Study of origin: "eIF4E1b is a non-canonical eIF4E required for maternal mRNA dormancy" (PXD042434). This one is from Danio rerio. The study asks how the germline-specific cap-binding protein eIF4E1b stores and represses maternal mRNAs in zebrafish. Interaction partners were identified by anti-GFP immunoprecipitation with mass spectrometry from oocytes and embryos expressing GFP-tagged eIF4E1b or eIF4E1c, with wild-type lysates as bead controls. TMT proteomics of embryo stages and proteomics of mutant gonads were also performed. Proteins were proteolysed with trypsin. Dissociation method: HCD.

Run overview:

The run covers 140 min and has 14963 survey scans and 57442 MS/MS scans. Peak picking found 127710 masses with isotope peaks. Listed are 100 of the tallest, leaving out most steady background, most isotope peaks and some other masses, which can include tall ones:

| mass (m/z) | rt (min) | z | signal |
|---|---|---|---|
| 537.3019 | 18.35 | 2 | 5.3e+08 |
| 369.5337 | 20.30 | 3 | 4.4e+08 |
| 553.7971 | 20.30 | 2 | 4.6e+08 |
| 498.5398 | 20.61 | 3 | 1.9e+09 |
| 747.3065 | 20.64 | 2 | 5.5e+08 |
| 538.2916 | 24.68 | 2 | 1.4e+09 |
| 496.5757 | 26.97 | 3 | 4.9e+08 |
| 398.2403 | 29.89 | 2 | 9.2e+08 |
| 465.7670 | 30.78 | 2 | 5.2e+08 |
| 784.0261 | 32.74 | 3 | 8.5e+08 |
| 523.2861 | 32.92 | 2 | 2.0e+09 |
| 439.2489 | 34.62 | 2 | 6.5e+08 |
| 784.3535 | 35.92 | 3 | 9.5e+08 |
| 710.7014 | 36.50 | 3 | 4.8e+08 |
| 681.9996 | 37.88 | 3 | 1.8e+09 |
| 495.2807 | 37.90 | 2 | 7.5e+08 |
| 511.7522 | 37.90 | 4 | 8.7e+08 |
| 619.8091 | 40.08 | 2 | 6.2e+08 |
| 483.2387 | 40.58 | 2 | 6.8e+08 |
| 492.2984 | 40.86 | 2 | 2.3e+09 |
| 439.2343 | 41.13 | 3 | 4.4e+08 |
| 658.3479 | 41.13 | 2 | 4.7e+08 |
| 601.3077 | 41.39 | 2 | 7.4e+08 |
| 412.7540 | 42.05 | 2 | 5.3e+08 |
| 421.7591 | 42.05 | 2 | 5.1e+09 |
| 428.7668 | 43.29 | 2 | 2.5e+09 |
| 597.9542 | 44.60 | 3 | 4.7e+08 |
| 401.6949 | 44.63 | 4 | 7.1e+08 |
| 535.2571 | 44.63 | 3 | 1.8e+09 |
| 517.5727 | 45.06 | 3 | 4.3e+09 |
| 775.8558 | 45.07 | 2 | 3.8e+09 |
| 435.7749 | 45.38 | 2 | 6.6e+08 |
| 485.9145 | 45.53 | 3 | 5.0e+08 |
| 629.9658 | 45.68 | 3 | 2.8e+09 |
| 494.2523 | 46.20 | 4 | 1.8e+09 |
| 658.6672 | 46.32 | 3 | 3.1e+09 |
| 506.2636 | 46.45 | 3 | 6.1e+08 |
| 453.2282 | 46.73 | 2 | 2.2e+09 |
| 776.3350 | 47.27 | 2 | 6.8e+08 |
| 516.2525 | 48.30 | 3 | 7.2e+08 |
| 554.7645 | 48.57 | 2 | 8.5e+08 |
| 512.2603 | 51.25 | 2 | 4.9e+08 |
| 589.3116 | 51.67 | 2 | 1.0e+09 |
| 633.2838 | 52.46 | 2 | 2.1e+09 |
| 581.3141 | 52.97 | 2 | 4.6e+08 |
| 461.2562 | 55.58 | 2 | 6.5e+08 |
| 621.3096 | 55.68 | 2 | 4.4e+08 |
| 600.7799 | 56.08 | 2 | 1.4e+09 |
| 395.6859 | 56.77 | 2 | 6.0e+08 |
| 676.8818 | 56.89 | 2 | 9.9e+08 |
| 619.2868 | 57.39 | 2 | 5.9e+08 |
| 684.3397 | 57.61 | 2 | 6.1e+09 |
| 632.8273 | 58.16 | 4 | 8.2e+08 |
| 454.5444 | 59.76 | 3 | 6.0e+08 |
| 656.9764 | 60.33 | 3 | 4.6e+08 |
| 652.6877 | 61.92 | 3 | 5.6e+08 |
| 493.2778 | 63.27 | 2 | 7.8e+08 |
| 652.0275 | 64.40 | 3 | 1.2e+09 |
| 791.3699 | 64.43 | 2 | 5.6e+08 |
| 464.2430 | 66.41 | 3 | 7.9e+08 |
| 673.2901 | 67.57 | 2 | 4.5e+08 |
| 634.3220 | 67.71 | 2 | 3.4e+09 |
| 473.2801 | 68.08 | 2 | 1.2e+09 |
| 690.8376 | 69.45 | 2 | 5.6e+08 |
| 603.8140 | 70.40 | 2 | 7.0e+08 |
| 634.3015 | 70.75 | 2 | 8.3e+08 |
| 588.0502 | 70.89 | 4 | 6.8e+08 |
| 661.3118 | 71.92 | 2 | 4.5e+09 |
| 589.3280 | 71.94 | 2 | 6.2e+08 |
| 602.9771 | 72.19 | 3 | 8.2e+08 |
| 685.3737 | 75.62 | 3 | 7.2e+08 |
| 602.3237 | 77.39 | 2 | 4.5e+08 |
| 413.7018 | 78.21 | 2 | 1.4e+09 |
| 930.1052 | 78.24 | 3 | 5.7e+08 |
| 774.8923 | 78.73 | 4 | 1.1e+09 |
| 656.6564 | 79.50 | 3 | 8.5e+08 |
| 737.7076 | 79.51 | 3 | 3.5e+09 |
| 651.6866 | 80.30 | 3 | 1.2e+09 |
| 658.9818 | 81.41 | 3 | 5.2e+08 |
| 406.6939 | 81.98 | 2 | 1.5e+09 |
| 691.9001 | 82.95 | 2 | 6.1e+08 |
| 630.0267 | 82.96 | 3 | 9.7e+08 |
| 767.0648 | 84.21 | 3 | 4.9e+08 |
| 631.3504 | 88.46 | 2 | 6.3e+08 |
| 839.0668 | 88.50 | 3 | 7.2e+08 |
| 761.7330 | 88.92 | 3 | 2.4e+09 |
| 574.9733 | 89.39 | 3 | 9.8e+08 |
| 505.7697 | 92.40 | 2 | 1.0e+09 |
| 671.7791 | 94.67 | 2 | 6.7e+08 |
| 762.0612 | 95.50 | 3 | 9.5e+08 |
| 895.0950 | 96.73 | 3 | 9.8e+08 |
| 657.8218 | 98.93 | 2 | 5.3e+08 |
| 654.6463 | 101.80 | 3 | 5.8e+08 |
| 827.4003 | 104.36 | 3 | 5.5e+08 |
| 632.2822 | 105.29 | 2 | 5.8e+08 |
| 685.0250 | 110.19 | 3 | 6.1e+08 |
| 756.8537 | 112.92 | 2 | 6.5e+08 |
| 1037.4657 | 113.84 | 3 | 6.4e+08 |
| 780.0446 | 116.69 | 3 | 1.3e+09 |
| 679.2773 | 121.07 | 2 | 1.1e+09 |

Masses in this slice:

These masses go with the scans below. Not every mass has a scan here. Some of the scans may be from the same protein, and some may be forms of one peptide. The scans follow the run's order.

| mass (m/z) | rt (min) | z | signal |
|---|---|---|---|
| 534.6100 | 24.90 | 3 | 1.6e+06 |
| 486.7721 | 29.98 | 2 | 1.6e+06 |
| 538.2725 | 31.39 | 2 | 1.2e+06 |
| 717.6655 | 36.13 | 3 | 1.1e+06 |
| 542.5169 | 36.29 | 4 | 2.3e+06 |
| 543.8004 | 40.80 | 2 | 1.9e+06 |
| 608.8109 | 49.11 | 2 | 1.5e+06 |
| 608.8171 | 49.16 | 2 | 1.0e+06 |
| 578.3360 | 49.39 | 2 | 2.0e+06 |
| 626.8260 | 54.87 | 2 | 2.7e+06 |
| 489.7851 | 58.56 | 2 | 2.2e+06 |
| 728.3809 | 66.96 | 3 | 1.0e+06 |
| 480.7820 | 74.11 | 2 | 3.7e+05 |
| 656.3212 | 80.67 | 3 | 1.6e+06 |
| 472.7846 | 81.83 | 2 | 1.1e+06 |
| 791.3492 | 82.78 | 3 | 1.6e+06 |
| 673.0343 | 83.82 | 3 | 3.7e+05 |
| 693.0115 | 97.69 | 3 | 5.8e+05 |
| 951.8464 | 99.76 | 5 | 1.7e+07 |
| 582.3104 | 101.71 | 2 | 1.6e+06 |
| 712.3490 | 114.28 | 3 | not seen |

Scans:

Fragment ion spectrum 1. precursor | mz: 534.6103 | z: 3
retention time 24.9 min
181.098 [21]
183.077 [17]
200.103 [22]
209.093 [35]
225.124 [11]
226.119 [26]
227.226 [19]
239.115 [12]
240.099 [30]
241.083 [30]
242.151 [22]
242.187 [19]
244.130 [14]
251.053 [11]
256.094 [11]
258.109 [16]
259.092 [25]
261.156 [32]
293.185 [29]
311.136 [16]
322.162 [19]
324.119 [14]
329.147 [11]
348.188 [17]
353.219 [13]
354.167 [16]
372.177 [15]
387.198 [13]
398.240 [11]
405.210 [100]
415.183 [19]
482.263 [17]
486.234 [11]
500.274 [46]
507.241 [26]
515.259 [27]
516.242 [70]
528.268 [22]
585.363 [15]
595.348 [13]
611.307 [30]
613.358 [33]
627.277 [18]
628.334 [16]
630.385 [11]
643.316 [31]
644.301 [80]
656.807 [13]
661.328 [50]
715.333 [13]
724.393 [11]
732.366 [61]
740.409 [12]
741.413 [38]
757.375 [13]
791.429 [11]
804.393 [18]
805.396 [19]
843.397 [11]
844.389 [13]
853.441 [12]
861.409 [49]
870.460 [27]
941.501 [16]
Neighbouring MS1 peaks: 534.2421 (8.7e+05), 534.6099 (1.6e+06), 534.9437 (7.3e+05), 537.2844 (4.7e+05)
Annotation: 200.103: internal AQ, 240.099: internal QE-H2O, 241.083: internal EE-H2O, 242.151: internal LQ, 242.187: b2, 244.130: y2-NH3, 258.109: internal QE, 259.092: internal EE, 261.156: y2, 311.136: internal QEA-H2O, 322.162: y6-H2O 2+, 329.147: internal QEA, 348.188: y3, 353.219: b3-H2O, 354.167: internal EEL-H2O, 372.177: internal EEL, 387.198: y4-H2O, 405.210: y4, 482.263: b4-H2O, 486.234: y9-H2O 2+, 500.274: b4, 515.259: y5-H2O, 516.242: y5-NH3, 585.363: a5, 595.348: b5-H2O, 613.358: b5, 643.316: y6-H2O, 644.301: y6-NH3, 661.328: y6, 715.333: y7-NH3, 724.393: b6-NH3, 732.366: y7, 741.413: b6, 843.397: y8-H2O, 844.389: y8-NH3, 853.441: b7-NH3, 861.409: y8, 870.460: b7, 941.501: b8
Leading candidate: LKEELQEAQQGSNK, almost certain, 99%

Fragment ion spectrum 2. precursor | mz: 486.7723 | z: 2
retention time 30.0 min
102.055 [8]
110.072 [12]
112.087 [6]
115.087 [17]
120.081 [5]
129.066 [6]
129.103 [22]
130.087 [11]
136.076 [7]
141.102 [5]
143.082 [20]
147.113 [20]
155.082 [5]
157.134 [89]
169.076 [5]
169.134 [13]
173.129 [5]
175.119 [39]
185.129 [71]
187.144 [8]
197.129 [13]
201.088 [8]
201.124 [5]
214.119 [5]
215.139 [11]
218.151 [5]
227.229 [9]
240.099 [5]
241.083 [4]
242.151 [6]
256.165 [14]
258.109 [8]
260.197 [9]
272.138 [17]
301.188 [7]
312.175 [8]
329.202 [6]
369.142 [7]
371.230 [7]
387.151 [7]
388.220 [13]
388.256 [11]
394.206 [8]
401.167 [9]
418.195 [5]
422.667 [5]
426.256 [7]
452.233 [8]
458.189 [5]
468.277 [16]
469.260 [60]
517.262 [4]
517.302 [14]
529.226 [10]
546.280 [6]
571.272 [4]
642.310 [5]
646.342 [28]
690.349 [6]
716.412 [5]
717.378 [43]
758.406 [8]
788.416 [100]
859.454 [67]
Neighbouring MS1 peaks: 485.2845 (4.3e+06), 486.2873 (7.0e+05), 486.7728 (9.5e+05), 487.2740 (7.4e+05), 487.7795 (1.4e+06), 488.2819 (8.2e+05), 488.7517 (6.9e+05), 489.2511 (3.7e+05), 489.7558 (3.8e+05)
Annotation: 102.055: immonium E, 115.087: internal AA-CO, 129.103: y1-H2O, 130.087: y1-NH3, 143.082: internal AA, 147.113: y1, 157.134: a2, 185.129: b2, 201.088: internal AE, 214.119: internal AAA, 240.099: internal EQ-H2O, 242.151: internal QL, 256.165: b3, 258.109: internal EQ, 260.197: y2, 369.142: internal EEQ-H2O, 371.230: y3-NH3, 387.151: internal EEQ, 388.256: y3, 401.167: internal AAEE, 458.189: internal AEEQ, 517.302: y4, 646.342: y5, 717.378: y6, 788.416: y7, 859.454: y8
Leading candidate: LAAAEEQLK, almost certain, 99%

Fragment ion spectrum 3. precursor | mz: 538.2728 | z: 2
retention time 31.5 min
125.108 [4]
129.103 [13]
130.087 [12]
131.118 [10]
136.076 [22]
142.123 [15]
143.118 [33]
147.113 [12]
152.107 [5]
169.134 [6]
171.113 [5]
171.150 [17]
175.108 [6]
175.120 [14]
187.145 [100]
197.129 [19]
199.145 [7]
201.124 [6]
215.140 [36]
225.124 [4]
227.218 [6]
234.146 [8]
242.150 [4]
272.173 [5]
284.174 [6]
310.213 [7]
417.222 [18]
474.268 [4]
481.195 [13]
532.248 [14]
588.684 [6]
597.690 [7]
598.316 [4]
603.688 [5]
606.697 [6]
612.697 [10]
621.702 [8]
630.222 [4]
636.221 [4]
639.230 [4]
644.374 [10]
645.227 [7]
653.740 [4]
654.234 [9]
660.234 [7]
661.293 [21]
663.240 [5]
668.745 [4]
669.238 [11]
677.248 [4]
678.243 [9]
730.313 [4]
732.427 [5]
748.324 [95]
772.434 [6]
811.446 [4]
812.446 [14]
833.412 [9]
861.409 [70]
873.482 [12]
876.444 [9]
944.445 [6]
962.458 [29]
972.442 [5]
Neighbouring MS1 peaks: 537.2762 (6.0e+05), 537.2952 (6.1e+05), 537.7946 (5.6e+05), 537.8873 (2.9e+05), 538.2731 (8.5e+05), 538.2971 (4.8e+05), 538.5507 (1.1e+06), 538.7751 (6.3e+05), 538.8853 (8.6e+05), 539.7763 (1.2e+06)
Annotation: 175.120: y1, 187.145: a2, 197.129: b2-H2O, 201.124: internal LS, 215.140: b2, 310.213: b3-H2O, 417.222: y3, 532.248: y4, 661.293: y5, 730.313: y6-H2O, 748.324: y6, 861.409: y7, 944.445: y8-H2O, 962.458: y8
Leading candidate: LTLSEDNQR, almost certain, 99%

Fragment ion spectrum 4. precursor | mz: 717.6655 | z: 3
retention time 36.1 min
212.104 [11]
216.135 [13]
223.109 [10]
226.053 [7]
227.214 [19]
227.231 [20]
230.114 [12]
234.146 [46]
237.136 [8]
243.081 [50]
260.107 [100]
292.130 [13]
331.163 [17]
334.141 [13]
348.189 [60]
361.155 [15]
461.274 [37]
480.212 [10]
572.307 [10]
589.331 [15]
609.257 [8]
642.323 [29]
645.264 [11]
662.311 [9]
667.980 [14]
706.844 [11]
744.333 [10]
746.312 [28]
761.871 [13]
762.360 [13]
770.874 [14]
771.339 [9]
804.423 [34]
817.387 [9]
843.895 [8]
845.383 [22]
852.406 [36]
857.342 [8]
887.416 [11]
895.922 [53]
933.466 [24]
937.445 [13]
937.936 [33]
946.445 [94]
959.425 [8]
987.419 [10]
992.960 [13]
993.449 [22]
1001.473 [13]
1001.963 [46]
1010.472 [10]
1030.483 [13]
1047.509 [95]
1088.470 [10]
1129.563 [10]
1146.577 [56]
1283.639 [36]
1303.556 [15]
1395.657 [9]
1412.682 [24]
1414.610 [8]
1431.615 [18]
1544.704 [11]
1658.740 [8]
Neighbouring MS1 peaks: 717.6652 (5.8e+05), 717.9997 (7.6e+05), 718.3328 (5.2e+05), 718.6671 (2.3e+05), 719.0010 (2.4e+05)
Annotation: 212.104: internal QT-H2O, 216.135: y2-H2O, 230.114: internal QT, 234.146: y2, 237.136: internal HV, 243.081: b2-NH3, 260.107: b2, 292.130: internal YQ, 331.163: y3-NH3, 348.189: y3, 361.155: b3, 461.274: y4, 480.212: internal QTSY, 572.307: y5-NH3, 589.331: y5, 642.323: y11 2+, 706.844: y12 2+, 761.871: y13-H2O 2+, 762.360: y13-NH3 2+, 770.874: y13 2+, 804.423: y7, 843.895: y14-NH3 2+, 852.406: y14 2+, 887.416: y15-NH3 2+, 895.922: y15 2+, 933.466: y8, 937.445: y16-H2O 2+, 937.936: y16-NH3 2+, 946.445: y16 2+, 959.425: b16 2+, 1001.473: y17-H2O 2+, 1001.963: y17-NH3 2+, 1010.472: y17 2+, 1030.483: y9-NH3, 1047.509: y9, 1146.577: y10, 1283.639: y11, 1395.657: y12-NH3, 1412.682: y12
Leading candidate: MQTSYQEHVNESQQLNSK, almost certain, 99%

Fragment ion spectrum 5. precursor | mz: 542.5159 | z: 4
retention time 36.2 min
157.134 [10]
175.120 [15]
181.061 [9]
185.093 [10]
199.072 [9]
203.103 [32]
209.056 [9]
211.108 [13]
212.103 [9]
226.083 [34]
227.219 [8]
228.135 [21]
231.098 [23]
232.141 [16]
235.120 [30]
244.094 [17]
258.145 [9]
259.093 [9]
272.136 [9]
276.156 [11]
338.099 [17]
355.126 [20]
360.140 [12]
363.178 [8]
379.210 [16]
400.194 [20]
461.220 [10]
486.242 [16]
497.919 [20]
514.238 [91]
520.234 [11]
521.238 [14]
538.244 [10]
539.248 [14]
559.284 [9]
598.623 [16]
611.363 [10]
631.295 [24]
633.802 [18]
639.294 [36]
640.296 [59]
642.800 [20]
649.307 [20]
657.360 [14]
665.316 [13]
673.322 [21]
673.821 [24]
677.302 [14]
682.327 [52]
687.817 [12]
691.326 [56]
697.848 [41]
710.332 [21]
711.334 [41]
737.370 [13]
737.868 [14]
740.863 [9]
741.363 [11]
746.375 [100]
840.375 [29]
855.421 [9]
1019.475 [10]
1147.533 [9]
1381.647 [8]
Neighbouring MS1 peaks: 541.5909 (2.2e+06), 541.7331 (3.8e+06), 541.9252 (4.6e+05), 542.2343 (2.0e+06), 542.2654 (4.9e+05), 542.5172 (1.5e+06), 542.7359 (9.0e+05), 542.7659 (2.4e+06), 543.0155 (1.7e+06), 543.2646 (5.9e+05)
Annotation: 203.103: y3 2+, 211.108: b2-NH3, 228.135: b2, 258.145: y2-H2O, 276.156: y2, 360.140: internal TEE, 363.178: internal PHQ, 461.220: y11 3+, 486.242: internal MEKP, 631.295: y5, 642.800: y10 2+, 682.327: y11-H2O 2+, 691.326: y11 2+, 740.863: y12 2+, 741.363: y12 2+ M+1, 1019.475: y8, 1147.533: y9, 1381.647: y11
Leading candidate: VQTEEVVPHQMEKPEEEK with an M+1 precursor, almost certain, 99%

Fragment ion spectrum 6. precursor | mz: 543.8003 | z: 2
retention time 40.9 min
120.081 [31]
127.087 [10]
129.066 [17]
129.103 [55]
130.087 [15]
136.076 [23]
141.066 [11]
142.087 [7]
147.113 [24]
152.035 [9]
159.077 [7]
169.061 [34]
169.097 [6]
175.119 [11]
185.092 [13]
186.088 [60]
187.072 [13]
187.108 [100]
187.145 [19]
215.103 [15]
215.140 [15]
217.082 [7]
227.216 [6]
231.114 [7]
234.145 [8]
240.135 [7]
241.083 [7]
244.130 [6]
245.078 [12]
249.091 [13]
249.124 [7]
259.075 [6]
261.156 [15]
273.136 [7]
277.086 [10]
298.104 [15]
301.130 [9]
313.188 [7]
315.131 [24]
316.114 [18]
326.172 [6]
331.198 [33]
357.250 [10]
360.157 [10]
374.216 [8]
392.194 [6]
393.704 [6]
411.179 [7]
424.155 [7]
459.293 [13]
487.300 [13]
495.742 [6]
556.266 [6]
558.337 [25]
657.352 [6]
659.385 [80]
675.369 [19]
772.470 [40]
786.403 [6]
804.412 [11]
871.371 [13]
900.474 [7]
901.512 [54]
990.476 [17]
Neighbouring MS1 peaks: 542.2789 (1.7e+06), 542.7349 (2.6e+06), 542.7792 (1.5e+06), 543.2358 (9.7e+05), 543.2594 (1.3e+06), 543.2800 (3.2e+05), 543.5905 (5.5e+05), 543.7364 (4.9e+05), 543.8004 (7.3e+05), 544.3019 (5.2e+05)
Annotation: 169.061: b2-NH3, 175.119: y1, 186.088: b2, 298.104: b3-NH3, 313.188: internal ALQ, 315.131: b3, 374.216: y3, 487.300: y4, 558.337: y5, 659.385: y6, 772.470: y7, 901.512: y8
Leading candidate: GQEITALQAR, almost certain, 99%
Looks chimeric with: M[Oxidation]EFTLGEESEKPSK (3+), giving 147.113: y1, 234.145: y2, 277.086: b2, 331.198: y3, 424.155: b3, 459.293: y4, 675.369: y6, 804.412: y7, 990.476: y9

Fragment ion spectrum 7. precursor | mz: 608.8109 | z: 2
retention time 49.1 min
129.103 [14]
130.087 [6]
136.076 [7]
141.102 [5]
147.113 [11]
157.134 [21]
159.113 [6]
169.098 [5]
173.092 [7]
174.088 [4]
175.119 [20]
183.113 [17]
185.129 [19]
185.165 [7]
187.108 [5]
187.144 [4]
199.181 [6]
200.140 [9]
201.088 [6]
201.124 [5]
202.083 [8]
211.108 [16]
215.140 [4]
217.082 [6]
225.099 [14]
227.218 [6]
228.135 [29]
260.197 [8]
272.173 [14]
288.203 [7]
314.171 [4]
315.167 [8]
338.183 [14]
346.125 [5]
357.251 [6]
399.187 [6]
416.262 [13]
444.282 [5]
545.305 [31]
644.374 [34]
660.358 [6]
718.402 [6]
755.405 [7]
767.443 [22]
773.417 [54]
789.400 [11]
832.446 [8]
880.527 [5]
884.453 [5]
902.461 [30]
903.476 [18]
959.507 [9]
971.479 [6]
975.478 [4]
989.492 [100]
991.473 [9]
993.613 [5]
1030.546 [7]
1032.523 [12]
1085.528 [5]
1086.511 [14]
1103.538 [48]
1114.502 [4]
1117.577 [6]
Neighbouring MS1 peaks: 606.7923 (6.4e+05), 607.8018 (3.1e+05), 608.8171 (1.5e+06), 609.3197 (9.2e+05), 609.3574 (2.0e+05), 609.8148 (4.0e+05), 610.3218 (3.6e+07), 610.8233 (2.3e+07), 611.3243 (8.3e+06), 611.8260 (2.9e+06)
Annotation: 174.088: internal NS-CO, 175.119: y1, 200.140: a2, 202.083: internal NS, 211.108: b2-NH3, 217.082: internal SE, 228.135: b2, 288.203: y2, 315.167: b3, 346.125: internal SEE, 416.262: y3, 545.305: y4, 644.374: y5, 755.405: y6-H2O, 773.417: y6, 884.453: y7-H2O, 902.461: y7, 971.479: y8-H2O, 989.492: y8, 1085.528: y9-H2O, 1086.511: y9-NH3, 1103.538: y9
Leading candidate: INSEEVEQLR, almost certain, 99%
Looks chimeric with: VSAGLESESPLK (2+), giving 147.113: y1, 187.108: b2, 260.197: y2, 357.251: y3, 444.282: y4, 660.358: y6, 789.400: y7, 959.507: y9, 1030.546: y10, 1117.577: y11

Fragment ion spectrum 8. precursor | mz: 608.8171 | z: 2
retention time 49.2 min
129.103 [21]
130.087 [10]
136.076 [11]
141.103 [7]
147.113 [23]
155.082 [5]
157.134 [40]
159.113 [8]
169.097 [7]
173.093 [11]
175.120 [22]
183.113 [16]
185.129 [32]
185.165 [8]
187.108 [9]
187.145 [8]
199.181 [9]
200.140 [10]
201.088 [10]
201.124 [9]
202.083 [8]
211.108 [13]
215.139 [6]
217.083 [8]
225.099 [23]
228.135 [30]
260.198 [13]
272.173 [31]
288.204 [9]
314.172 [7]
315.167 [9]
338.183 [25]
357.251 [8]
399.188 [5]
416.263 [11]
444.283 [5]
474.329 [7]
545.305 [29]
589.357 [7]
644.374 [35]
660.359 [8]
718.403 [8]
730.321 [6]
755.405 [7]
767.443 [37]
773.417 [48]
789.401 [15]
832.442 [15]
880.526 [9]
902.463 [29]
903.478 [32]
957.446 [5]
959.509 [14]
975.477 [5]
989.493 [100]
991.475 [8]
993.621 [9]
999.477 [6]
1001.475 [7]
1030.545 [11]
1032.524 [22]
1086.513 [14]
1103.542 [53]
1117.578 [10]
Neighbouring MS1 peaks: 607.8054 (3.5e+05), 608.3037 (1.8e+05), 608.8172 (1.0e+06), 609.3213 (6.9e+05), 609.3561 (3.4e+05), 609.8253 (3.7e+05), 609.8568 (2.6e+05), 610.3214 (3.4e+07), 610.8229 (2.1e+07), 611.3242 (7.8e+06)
The same precursor as scan 7 and at about the same time. Shared peaks include scan 7's y2, y3, y4, y5, y6, y7, y8 and y9.
Annotation: 175.120: y1, 200.140: a2, 202.083: internal NS, 211.108: b2-NH3, 217.083: internal SE, 228.135: b2, 288.204: y2, 315.167: b3, 416.263: y3, 545.305: y4, 644.374: y5, 755.405: y6-H2O, 773.417: y6, 902.463: y7, 989.493: y8, 1086.513: y9-NH3, 1103.542: y9
Leading candidate: INSEEVEQLR, highly likely, 90%
Looks chimeric with: VSAGLESESPLK (2+), giving 147.113: y1, 187.108: b2, 260.198: y2, 357.251: y3, 444.283: y4, 660.359: y6, 789.401: y7, 959.509: y9, 1030.545: y10, 1117.578: y11

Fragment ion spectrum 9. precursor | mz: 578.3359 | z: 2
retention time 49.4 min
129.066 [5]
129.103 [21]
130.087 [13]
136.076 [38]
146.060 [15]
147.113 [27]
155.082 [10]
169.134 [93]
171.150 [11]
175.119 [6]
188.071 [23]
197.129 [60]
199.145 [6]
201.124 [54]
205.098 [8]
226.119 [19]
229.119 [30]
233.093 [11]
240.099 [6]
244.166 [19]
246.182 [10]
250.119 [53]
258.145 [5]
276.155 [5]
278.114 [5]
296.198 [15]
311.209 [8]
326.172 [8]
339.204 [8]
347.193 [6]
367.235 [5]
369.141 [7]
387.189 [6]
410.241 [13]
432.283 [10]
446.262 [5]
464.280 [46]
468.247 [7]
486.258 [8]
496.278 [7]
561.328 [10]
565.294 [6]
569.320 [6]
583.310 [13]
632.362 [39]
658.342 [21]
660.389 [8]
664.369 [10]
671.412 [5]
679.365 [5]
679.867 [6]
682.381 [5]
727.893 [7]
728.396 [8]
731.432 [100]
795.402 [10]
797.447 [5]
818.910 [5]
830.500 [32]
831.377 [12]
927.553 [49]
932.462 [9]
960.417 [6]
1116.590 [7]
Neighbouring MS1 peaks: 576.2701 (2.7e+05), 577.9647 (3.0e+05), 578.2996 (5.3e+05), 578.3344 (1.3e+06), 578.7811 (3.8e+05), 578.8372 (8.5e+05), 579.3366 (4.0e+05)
Annotation: 129.103: y1-H2O, 130.087: y1-NH3, 147.113: y1, 201.124: a2, 229.119: b2, 246.182: y2, 296.198: internal PVV, 326.172: b3, 367.235: internal PVVA, 387.189: internal VAES, 432.283: y4, 464.280: y9 2+, 496.278: internal PVVAE, 561.328: y5, 583.310: internal PVVAES, 632.362: y6, 731.432: y7, 830.500: y8, 927.553: y9
Leading candidate: VEPVVAESVVK, almost certain, 99%

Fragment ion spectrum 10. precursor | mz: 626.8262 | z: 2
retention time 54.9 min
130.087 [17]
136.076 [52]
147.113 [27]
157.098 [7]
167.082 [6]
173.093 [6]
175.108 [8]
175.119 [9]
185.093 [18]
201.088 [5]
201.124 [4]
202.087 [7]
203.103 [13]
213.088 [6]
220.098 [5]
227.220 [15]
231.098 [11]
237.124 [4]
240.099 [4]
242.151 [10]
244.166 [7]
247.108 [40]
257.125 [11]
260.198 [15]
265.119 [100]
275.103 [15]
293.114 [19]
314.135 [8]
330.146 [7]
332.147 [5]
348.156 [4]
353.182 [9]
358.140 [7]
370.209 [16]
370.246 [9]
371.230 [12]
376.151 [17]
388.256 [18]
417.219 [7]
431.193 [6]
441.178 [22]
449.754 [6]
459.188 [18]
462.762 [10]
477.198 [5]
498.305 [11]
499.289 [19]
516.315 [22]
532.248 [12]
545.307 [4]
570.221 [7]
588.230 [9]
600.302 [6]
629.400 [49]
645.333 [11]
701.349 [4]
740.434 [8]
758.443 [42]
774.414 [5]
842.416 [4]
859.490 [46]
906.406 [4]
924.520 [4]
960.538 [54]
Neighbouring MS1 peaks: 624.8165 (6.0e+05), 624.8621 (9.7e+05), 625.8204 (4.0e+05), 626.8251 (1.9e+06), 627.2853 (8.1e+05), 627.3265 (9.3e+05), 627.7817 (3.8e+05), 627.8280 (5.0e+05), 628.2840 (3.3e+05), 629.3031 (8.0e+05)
Annotation: 130.087: y1-NH3, 136.076: immonium Y, 147.113: y1, 175.108: internal TT-CO, 185.093: internal TT-H2O, 203.103: internal TT, 213.088: internal TE-H2O, 231.098: internal TE, 242.151: internal IQ, 257.125: internal QQ, 260.198: y2, 265.119: a2, 275.103: b2-H2O, 293.114: b2, 314.135: internal TTE-H2O, 332.147: internal TTE, 370.209: internal IQQ, 370.246: y3-H2O, 371.230: y3-NH3, 376.151: b3-H2O, 388.256: y3, 477.198: b4-H2O, 498.305: y4-H2O, 499.289: y4-NH3, 516.315: y4, 629.400: y5, 740.434: y6-H2O, 758.443: y6, 859.490: y7, 960.538: y8
Leading candidate: EYTTEIQQLK, almost certain, 99%

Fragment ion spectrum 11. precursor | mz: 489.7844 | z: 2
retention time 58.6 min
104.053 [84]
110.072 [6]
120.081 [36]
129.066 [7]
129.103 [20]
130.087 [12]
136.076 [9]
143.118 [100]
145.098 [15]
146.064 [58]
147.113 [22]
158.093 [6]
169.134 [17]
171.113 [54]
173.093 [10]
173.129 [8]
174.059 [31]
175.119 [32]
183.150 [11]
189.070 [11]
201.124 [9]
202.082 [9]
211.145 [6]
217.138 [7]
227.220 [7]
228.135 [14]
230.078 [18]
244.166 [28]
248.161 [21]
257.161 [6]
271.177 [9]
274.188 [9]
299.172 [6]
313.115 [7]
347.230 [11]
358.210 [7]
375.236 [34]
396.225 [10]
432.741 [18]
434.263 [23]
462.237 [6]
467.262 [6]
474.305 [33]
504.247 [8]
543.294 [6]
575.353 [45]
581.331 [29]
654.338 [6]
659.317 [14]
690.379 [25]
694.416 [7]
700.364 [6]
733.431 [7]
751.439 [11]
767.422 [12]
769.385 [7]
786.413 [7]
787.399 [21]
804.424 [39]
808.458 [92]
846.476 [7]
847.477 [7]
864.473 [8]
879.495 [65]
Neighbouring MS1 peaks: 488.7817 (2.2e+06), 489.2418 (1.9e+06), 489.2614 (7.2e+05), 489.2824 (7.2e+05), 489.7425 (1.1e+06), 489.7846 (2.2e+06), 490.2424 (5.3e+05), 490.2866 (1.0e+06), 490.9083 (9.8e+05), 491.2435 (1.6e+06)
Annotation: 120.081: immonium F, 129.066: internal AG, 129.103: y1-H2O, 130.087: y1-NH3, 143.118: a2, 147.113: y1, 171.113: b2, 173.129: internal VT-CO, 201.124: internal VT, 228.135: b3, 248.161: y2, 299.172: internal AGGL, 347.230: y3, 434.263: y4, 581.331: y5, 694.416: y6, 733.431: y7-H2O, 751.439: y7, 808.458: y8, 879.495: y9
Leading candidate: VAGGLFSVTK, almost certain, 99%

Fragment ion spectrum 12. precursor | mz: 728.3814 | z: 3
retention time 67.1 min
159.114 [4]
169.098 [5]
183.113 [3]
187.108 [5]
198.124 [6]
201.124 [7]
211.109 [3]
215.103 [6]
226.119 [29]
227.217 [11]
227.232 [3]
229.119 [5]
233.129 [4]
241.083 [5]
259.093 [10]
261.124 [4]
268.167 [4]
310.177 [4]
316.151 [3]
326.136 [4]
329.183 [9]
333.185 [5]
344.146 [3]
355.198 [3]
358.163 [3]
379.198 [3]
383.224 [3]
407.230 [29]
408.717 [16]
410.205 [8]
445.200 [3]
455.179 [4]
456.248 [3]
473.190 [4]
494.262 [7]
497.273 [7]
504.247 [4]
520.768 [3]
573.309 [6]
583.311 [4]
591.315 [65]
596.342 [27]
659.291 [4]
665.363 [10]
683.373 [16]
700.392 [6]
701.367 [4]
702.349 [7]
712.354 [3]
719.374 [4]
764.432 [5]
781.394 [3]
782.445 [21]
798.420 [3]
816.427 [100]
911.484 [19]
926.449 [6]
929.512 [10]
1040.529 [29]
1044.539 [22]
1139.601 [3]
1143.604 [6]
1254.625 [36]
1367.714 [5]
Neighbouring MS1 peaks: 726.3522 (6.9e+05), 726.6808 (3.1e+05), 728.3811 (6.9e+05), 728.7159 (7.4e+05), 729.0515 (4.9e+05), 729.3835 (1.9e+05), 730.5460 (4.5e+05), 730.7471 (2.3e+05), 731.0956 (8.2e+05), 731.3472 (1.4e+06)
Annotation: 159.114: internal VS-CO, 169.098: internal PA, 183.113: b2-NH3, 187.108: internal VS, 198.124: internal PQ-CO, 201.124: internal VE-CO, 211.109: internal VE-H2O, 215.103: internal VD, 226.119: internal PQ, 229.119: internal VE, 233.129: internal PY-CO, 241.083: internal EE-H2O, 259.093: internal EE, 261.124: internal PY, 268.167: internal PAV, 310.177: y2, 316.151: internal SVE, 326.136: internal EVD-H2O, 329.183: b3, 333.185: b7-H2O 2+, 344.146: internal EVD, 355.198: internal PAVS, 358.163: internal VEE, 407.230: y3, 408.717: y7 2+, 410.205: internal PQPS, 456.248: b9 2+, 473.190: internal EEVD, 494.262: y4, 497.273: b5, 520.768: b10 2+, 573.309: y5-H2O, 583.311: internal PAVSVE, 591.315: y5, 596.342: b6, 665.363: b7-H2O, 683.373: b7, 701.367: y6-H2O, 702.349: y6-NH3, 719.374: y6, 764.432: b8-H2O, 782.445: b8, 798.420: y7-H2O, 816.427: y7, 911.484: b9, 929.512: y8, 1040.529: b10, 1044.539: y9, 1139.601: b11, 1143.604: y10, 1254.625: b12, 1367.714: b13
Leading candidate: KAEPAVSVEEVDIPQPSPYK, almost certain, 99%

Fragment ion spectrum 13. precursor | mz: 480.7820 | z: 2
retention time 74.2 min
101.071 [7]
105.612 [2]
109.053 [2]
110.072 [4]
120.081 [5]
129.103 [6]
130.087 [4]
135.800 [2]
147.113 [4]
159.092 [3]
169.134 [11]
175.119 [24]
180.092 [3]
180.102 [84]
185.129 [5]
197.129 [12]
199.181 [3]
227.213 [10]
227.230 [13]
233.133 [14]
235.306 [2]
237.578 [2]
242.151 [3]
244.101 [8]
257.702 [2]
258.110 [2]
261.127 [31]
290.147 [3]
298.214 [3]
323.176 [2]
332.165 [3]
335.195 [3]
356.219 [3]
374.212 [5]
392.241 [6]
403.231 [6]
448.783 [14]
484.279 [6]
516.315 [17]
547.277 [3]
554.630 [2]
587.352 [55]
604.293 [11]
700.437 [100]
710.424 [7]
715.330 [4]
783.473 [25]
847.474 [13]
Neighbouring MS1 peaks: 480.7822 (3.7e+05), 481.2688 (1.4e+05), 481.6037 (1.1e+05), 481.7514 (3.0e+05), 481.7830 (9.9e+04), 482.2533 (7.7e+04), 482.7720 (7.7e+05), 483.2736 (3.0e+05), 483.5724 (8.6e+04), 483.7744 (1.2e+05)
Annotation: 175.119: y1, 185.129: internal IA, 197.129: b2-CH4SO, 233.133: a2, 261.127: b2, 290.147: y2, 298.214: internal IAL, 332.165: internal M[Oxidation]IA, 374.212: b3, 403.231: y3, 448.783: parent-CH4SO 2+, 516.315: y4, 587.352: y5, 700.437: y6, 783.473: y7-CH4SO, 847.474: y7
Leading candidate: IM[Oxidation]IALLDR, almost certain, 99%

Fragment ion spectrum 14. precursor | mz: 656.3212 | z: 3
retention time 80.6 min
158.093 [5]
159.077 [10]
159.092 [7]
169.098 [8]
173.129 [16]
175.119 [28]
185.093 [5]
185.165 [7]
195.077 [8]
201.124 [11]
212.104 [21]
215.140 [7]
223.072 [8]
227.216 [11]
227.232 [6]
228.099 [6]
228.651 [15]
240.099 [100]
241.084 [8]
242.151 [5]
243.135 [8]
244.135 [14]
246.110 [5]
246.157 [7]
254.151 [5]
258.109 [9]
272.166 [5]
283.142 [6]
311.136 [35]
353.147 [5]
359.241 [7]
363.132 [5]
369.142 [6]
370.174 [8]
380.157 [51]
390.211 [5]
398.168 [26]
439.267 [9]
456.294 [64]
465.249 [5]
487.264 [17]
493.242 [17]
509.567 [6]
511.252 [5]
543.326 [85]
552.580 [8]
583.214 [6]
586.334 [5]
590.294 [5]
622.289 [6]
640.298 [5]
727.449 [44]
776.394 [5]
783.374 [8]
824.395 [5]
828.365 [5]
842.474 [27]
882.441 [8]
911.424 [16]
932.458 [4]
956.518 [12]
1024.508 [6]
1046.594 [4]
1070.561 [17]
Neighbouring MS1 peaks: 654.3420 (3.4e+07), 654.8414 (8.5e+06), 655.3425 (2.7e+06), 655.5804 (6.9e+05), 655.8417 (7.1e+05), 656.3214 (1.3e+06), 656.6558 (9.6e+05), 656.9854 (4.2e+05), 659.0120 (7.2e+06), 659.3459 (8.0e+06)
Annotation: 158.093: y1-NH3, 175.119: y1, 246.157: y2, 283.142: b3-H2O, 370.174: b4-H2O, 590.294: y5, 824.395: y7, 911.424: y8, 1024.508: y9
Leading candidate: TAQSAVEQQLSSFQTDAR, highly likely, 90%

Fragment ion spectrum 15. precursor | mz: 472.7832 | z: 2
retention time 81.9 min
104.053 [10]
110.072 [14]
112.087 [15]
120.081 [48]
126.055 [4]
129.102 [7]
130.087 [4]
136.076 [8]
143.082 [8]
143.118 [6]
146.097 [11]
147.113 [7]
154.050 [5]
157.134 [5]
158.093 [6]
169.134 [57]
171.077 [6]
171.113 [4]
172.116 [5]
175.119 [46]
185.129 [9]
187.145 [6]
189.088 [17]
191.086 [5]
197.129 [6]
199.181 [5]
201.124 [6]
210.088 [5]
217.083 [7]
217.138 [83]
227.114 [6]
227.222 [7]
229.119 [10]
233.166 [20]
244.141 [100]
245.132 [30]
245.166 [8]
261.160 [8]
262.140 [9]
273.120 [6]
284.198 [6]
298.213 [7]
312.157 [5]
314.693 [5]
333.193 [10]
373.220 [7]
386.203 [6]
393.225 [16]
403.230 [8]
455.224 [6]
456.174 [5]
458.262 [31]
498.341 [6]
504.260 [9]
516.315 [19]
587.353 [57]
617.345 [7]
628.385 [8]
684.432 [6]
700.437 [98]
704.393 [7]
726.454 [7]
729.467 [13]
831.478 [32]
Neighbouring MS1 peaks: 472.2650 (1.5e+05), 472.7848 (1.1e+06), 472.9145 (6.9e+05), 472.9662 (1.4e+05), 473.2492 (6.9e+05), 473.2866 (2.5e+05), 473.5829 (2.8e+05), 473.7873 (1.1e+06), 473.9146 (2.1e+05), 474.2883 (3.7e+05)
Against scan 13, the neutral mass is about 16.00 Da lighter. Recurring here: that scan's y1, y3, y4, y5 and y6. Shifted by that mass: scan 13's b2 to 245.132, y7 to 831.478.
Annotation: 104.053: immonium M, 112.087: immonium R-NH3, 158.093: y1-NH3, 175.119: y1, 217.138: a2, 245.132: b2, 273.120: y2-NH3, 298.213: internal IAL, 386.203: y3-NH3, 403.230: y3, 516.315: y4, 587.353: y5, 700.437: y6, 831.478: y7
Leading candidate: IMIALLDR, almost certain, 99%

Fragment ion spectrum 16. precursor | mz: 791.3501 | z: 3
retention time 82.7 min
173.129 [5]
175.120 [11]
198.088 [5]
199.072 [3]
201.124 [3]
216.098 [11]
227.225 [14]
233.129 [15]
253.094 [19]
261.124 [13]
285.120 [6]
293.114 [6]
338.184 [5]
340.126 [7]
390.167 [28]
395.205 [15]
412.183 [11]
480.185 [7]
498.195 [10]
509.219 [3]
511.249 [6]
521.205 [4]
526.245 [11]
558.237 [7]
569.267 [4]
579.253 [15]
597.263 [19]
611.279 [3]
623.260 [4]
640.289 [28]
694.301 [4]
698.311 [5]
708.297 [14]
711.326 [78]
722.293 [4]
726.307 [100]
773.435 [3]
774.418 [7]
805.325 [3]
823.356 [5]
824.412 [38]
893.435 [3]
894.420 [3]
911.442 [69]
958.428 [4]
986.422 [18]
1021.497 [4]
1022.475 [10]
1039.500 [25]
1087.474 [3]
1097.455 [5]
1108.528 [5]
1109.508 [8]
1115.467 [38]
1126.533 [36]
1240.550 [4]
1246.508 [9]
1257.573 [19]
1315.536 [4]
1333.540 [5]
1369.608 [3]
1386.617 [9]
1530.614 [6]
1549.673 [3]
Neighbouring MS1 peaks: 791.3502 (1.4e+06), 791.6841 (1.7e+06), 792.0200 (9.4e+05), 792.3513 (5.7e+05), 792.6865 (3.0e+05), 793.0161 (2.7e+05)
Annotation: 173.129: internal TV-CO, 175.120: y1, 198.088: internal SQ-H2O, 201.124: internal TV, 216.098: internal SQ, 233.129: internal PY-CO, 253.094: b2, 261.124: internal PY, 293.114: internal YE, 338.184: y2, 340.126: b3, 390.167: internal EPY, 395.205: y3, 412.183: b8 2+, 480.185: b5-H2O, 498.195: b5, 509.219: y4-NH3, 511.249: y9-H2O 2+, 521.205: internal PYEM, 526.245: y4, 558.237: b10 2+, 569.267: a6, 579.253: b6-H2O, 597.263: b6, 623.260: y5-NH3, 640.289: y5, 694.301: y6-NH3, 698.311: a7, 708.297: b7-H2O, 711.326: y6, 722.293: b13-H2O 2+, 726.307: b7, 823.356: b8, 824.412: y7, 893.435: y8-H2O, 894.420: y8-NH3, 911.442: y8, 958.428: a9, 986.422: b9, 1021.497: y9-H2O, 1022.475: y9-NH3, 1039.500: y9, 1087.474: a10, 1097.455: b10-H2O, 1108.528: y10-H2O, 1109.508: y10-NH3, 1115.467: b10, 1126.533: y10, 1240.550: y11-NH3, 1246.508: b11, 1257.573: y11, 1315.536: b12-H2O, 1333.540: b12, 1386.617: y12, 1530.614: b14-H2O, 1549.673: y13
Leading candidate: DHSGTVEPYEMSQSIANMGYR, almost certain, 99%

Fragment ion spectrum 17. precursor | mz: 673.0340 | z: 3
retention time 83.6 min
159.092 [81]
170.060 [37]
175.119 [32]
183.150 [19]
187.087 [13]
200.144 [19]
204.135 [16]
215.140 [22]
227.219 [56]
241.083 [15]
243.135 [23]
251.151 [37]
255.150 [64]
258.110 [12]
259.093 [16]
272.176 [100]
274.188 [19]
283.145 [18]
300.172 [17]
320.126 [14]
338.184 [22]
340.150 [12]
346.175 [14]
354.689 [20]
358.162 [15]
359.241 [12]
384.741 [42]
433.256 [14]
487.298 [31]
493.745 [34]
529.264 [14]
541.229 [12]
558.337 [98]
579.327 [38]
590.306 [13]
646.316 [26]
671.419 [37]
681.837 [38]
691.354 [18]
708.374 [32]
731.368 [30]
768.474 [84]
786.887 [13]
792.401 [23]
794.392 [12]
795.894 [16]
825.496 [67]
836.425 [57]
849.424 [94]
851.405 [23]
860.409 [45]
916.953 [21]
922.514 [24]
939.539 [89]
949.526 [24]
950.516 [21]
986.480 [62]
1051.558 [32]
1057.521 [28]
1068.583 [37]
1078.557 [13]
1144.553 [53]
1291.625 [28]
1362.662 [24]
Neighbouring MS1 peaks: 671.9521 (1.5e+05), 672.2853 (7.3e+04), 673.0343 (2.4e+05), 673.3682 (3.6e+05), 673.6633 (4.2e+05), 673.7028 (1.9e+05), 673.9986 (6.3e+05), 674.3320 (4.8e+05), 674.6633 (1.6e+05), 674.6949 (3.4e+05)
Annotation: 175.119: y1, 215.140: internal LE-CO, 243.135: internal LE, 251.151: b2, 258.110: internal QE, 338.184: b3, 346.175: b6-NH3 2+, 354.689: b6 2+, 359.241: y3, 384.741: y7 2+, 433.256: b4-H2O, 487.298: y4, 558.337: y5, 579.327: b5, 671.419: y6, 708.374: b6, 768.474: y7, 825.496: y8, 836.425: b7, 922.514: y9-NH3, 939.539: y9, 1051.558: y10-NH3, 1068.583: y10, 1078.557: b9
Leading candidate: IHSLQEQLENGPIAQLAR, almost certain, 99%
Looks chimeric with: WLEEVAFSAHGTTGFNPR (3+), giving 300.172: b2, 590.306: y5, 691.354: y6, 792.401: y7, 849.424: y8, 986.480: y9, 1057.521: y10, 1144.553: y11, 1291.625: y12, 1362.662: y13

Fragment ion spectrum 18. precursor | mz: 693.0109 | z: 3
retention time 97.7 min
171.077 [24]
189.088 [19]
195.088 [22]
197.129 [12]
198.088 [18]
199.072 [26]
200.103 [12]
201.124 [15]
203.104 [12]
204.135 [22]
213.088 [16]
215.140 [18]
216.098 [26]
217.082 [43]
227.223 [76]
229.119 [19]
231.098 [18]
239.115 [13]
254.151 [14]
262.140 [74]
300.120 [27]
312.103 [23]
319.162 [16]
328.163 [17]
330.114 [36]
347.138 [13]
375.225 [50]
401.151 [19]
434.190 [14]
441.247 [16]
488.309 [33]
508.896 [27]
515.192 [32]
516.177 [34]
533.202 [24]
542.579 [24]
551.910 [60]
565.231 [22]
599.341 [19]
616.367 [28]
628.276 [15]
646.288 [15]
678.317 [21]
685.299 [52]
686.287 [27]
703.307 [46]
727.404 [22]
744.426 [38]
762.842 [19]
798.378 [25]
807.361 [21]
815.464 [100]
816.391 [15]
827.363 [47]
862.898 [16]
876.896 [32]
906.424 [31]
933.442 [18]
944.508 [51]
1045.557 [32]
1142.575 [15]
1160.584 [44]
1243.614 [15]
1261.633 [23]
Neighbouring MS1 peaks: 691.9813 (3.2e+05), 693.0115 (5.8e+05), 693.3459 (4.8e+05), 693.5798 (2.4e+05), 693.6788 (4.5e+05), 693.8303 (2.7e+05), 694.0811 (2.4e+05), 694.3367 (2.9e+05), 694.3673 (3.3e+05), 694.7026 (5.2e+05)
Annotation: 189.088: internal TD-CO, 197.129: internal LT-H2O, 198.088: b2-H2O, 199.072: b2-NH3, 200.103: internal AQ, 201.124: internal DL-CO, 203.104: internal TE-CO, 213.088: internal TE-H2O, 215.140: internal LT, 216.098: b2, 217.082: internal TD, 229.119: internal DL, 231.098: internal TE, 262.140: y2, 328.163: internal AQQ, 330.114: b3-NH3, 347.138: b3, 375.225: y3, 401.151: b4-NH3, 441.247: internal AQQL, 488.309: y4, 515.192: b5-H2O, 516.177: b5-NH3, 533.202: b5, 599.341: y5-NH3, 616.367: y5, 628.276: b6-H2O, 646.288: b6, 685.299: b7-H2O, 686.287: b7-NH3, 703.307: b7, 727.404: y6-NH3, 744.426: y6, 798.378: b8-H2O, 815.464: y7, 816.391: b8, 944.508: y8, 1045.557: y9, 1142.575: y10-H2O, 1160.584: y10, 1243.614: y11-H2O, 1261.633: y11
Leading candidate: QSMADLGLTDTEAQQLLDK, almost certain, 99%

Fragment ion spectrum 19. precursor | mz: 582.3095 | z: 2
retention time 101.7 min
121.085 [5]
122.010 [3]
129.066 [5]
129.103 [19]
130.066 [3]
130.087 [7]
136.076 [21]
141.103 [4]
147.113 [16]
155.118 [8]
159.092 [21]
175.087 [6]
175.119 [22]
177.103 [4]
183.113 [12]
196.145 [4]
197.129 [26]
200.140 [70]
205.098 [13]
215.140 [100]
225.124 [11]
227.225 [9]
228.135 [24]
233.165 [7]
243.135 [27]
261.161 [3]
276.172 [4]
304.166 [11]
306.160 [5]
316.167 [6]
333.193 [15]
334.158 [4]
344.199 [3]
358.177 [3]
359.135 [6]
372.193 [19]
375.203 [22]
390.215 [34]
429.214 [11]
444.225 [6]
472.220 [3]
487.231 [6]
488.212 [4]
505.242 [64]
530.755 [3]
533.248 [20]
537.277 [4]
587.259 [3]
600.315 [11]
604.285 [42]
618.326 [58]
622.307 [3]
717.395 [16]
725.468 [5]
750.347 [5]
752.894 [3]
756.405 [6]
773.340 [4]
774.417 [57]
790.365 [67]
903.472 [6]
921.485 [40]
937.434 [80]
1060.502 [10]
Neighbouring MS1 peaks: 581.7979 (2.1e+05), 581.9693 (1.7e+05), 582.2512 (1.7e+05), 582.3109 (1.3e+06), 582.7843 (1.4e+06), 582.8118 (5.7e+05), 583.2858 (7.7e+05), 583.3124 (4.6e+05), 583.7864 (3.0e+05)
Annotation: 129.103: y1-H2O, 130.087: y1-NH3, 147.113: y1, 159.092: immonium W, 177.103: internal FG-CO, 205.098: internal FG, 215.140: a2, 225.124: b2-H2O, 233.165: internal LF-CO, 243.135: b2, 261.161: internal LF, 304.166: internal FGV, 316.167: y2-NH3, 333.193: y2, 359.135: internal N[Deamidated]GW, 372.193: b3-H2O, 390.215: y3, 429.214: b4-H2O, 472.220: internal LN[Deamidated]GW, 487.231: y4-H2O, 488.212: y4-NH3, 505.242: y4, 618.326: y5, 717.395: y6, 921.485: y8
Leading candidate: ELFGVLN[Deamidated]GWK, almost certain, 99%

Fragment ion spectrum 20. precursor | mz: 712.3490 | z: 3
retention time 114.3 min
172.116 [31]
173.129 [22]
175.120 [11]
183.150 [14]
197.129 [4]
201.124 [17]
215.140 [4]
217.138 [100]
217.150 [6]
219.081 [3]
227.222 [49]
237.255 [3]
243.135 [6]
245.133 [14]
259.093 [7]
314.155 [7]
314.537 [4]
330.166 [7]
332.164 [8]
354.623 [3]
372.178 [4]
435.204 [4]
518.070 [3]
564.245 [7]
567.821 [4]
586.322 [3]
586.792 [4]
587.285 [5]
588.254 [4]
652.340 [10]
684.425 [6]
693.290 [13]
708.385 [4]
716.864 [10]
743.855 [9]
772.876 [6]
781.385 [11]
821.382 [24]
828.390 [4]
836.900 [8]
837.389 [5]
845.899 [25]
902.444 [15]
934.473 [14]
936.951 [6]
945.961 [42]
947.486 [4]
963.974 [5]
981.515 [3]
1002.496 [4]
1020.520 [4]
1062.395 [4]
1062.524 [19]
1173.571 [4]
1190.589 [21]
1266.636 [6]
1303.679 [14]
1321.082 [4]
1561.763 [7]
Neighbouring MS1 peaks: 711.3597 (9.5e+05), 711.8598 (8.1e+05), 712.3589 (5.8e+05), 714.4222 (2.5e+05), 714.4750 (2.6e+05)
Annotation: 173.129: internal IS-CO, 175.120: y1, 201.124: internal IS, 215.140: internal LE-CO, 217.138: a2, 243.135: internal LE, 245.133: b2, 259.093: internal EE, 314.155: b3-H2O, 330.166: internal SLE, 332.164: b3, 372.178: internal LEE, 435.204: y3, 564.245: y4, 586.792: y9-H2O 2+, 587.285: y9-NH3 2+, 652.340: y10 2+, 693.290: y5, 716.864: y11 2+, 772.876: y12-NH3 2+, 781.385: y12 2+, 821.382: y6, 836.900: y13-H2O 2+, 837.389: y13-NH3 2+, 845.899: y13 2+, 902.444: y14 2+, 934.473: y7, 936.951: y15-H2O 2+, 945.961: y15 2+, 1002.496: y16 2+, 1062.524: y8, 1173.571: y9-NH3, 1190.589: y9, 1303.679: y10, 1561.763: y12
Leading candidate: MISLEEELQQIKEEMER, almost certain, 99%

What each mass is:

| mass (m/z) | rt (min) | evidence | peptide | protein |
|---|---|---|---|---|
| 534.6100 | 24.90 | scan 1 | LKEELQEAQQGSNK | a variant or close relative of rrbp1b |
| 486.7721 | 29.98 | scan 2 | LAAAEEQLK | rrbp1b |
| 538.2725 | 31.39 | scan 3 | LTLSEDNQR | rrbp1b |
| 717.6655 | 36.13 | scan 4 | MQTSYQEHVNESQQLNSK | rrbp1b |
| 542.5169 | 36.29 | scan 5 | VQTEEVVPHQMEKPEEEK with an M+1 precursor | rrbp1b |
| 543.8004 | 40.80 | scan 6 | GQEITALQAR | rrbp1b |
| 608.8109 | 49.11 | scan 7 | INSEEVEQLR | rrbp1b |
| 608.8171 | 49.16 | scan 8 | INSEEVEQLR | rrbp1b |
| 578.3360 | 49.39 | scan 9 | VEPVVAESVVK | rrbp1b |
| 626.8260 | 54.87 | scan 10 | EYTTEIQQLK | rrbp1b |
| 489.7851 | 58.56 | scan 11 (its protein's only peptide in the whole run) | VAGGLFSVTK | tmem263 (rests on one peptide) |
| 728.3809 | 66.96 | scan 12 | KAEPAVSVEEVDIPQPSPYK | rrbp1b |
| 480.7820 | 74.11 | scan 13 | IM[Oxidation]IALLDR | gca |
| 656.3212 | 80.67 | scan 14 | TAQSAVEQQLSSFQTDAR | rrbp1b |
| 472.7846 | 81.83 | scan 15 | IMIALLDR | gca |
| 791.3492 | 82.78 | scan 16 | DHSGTVEPYEMSQSIANMGYR | gca |
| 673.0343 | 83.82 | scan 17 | IHSLQEQLENGPIAQLAR | rrbp1b |
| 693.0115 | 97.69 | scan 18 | QSMADLGLTDTEAQQLLDK | rrbp1b |
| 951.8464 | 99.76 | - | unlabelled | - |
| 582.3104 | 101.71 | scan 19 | ELFGVLN[Deamidated]GWK | gca |
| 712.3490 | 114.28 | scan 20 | MISLEEELQQIKEEMER | rrbp1b |

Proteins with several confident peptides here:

- Scans 1, 2, 3, 4, 5, 6, 7, 8, 9, 10, 12, 14, 17, 18 and 20: 14 peptides of Ribosome-binding protein 1b isoform X1 (rrbp1b, A0AC58IEV4) or of its close relatives.
- Scans 13, 15, 16 and 19: 3 peptides of Uncharacterized protein LOC449543 (gca, Q63ZW0). These scans cover residues 84-91, 104-113 and 122-142 of its 205 residues.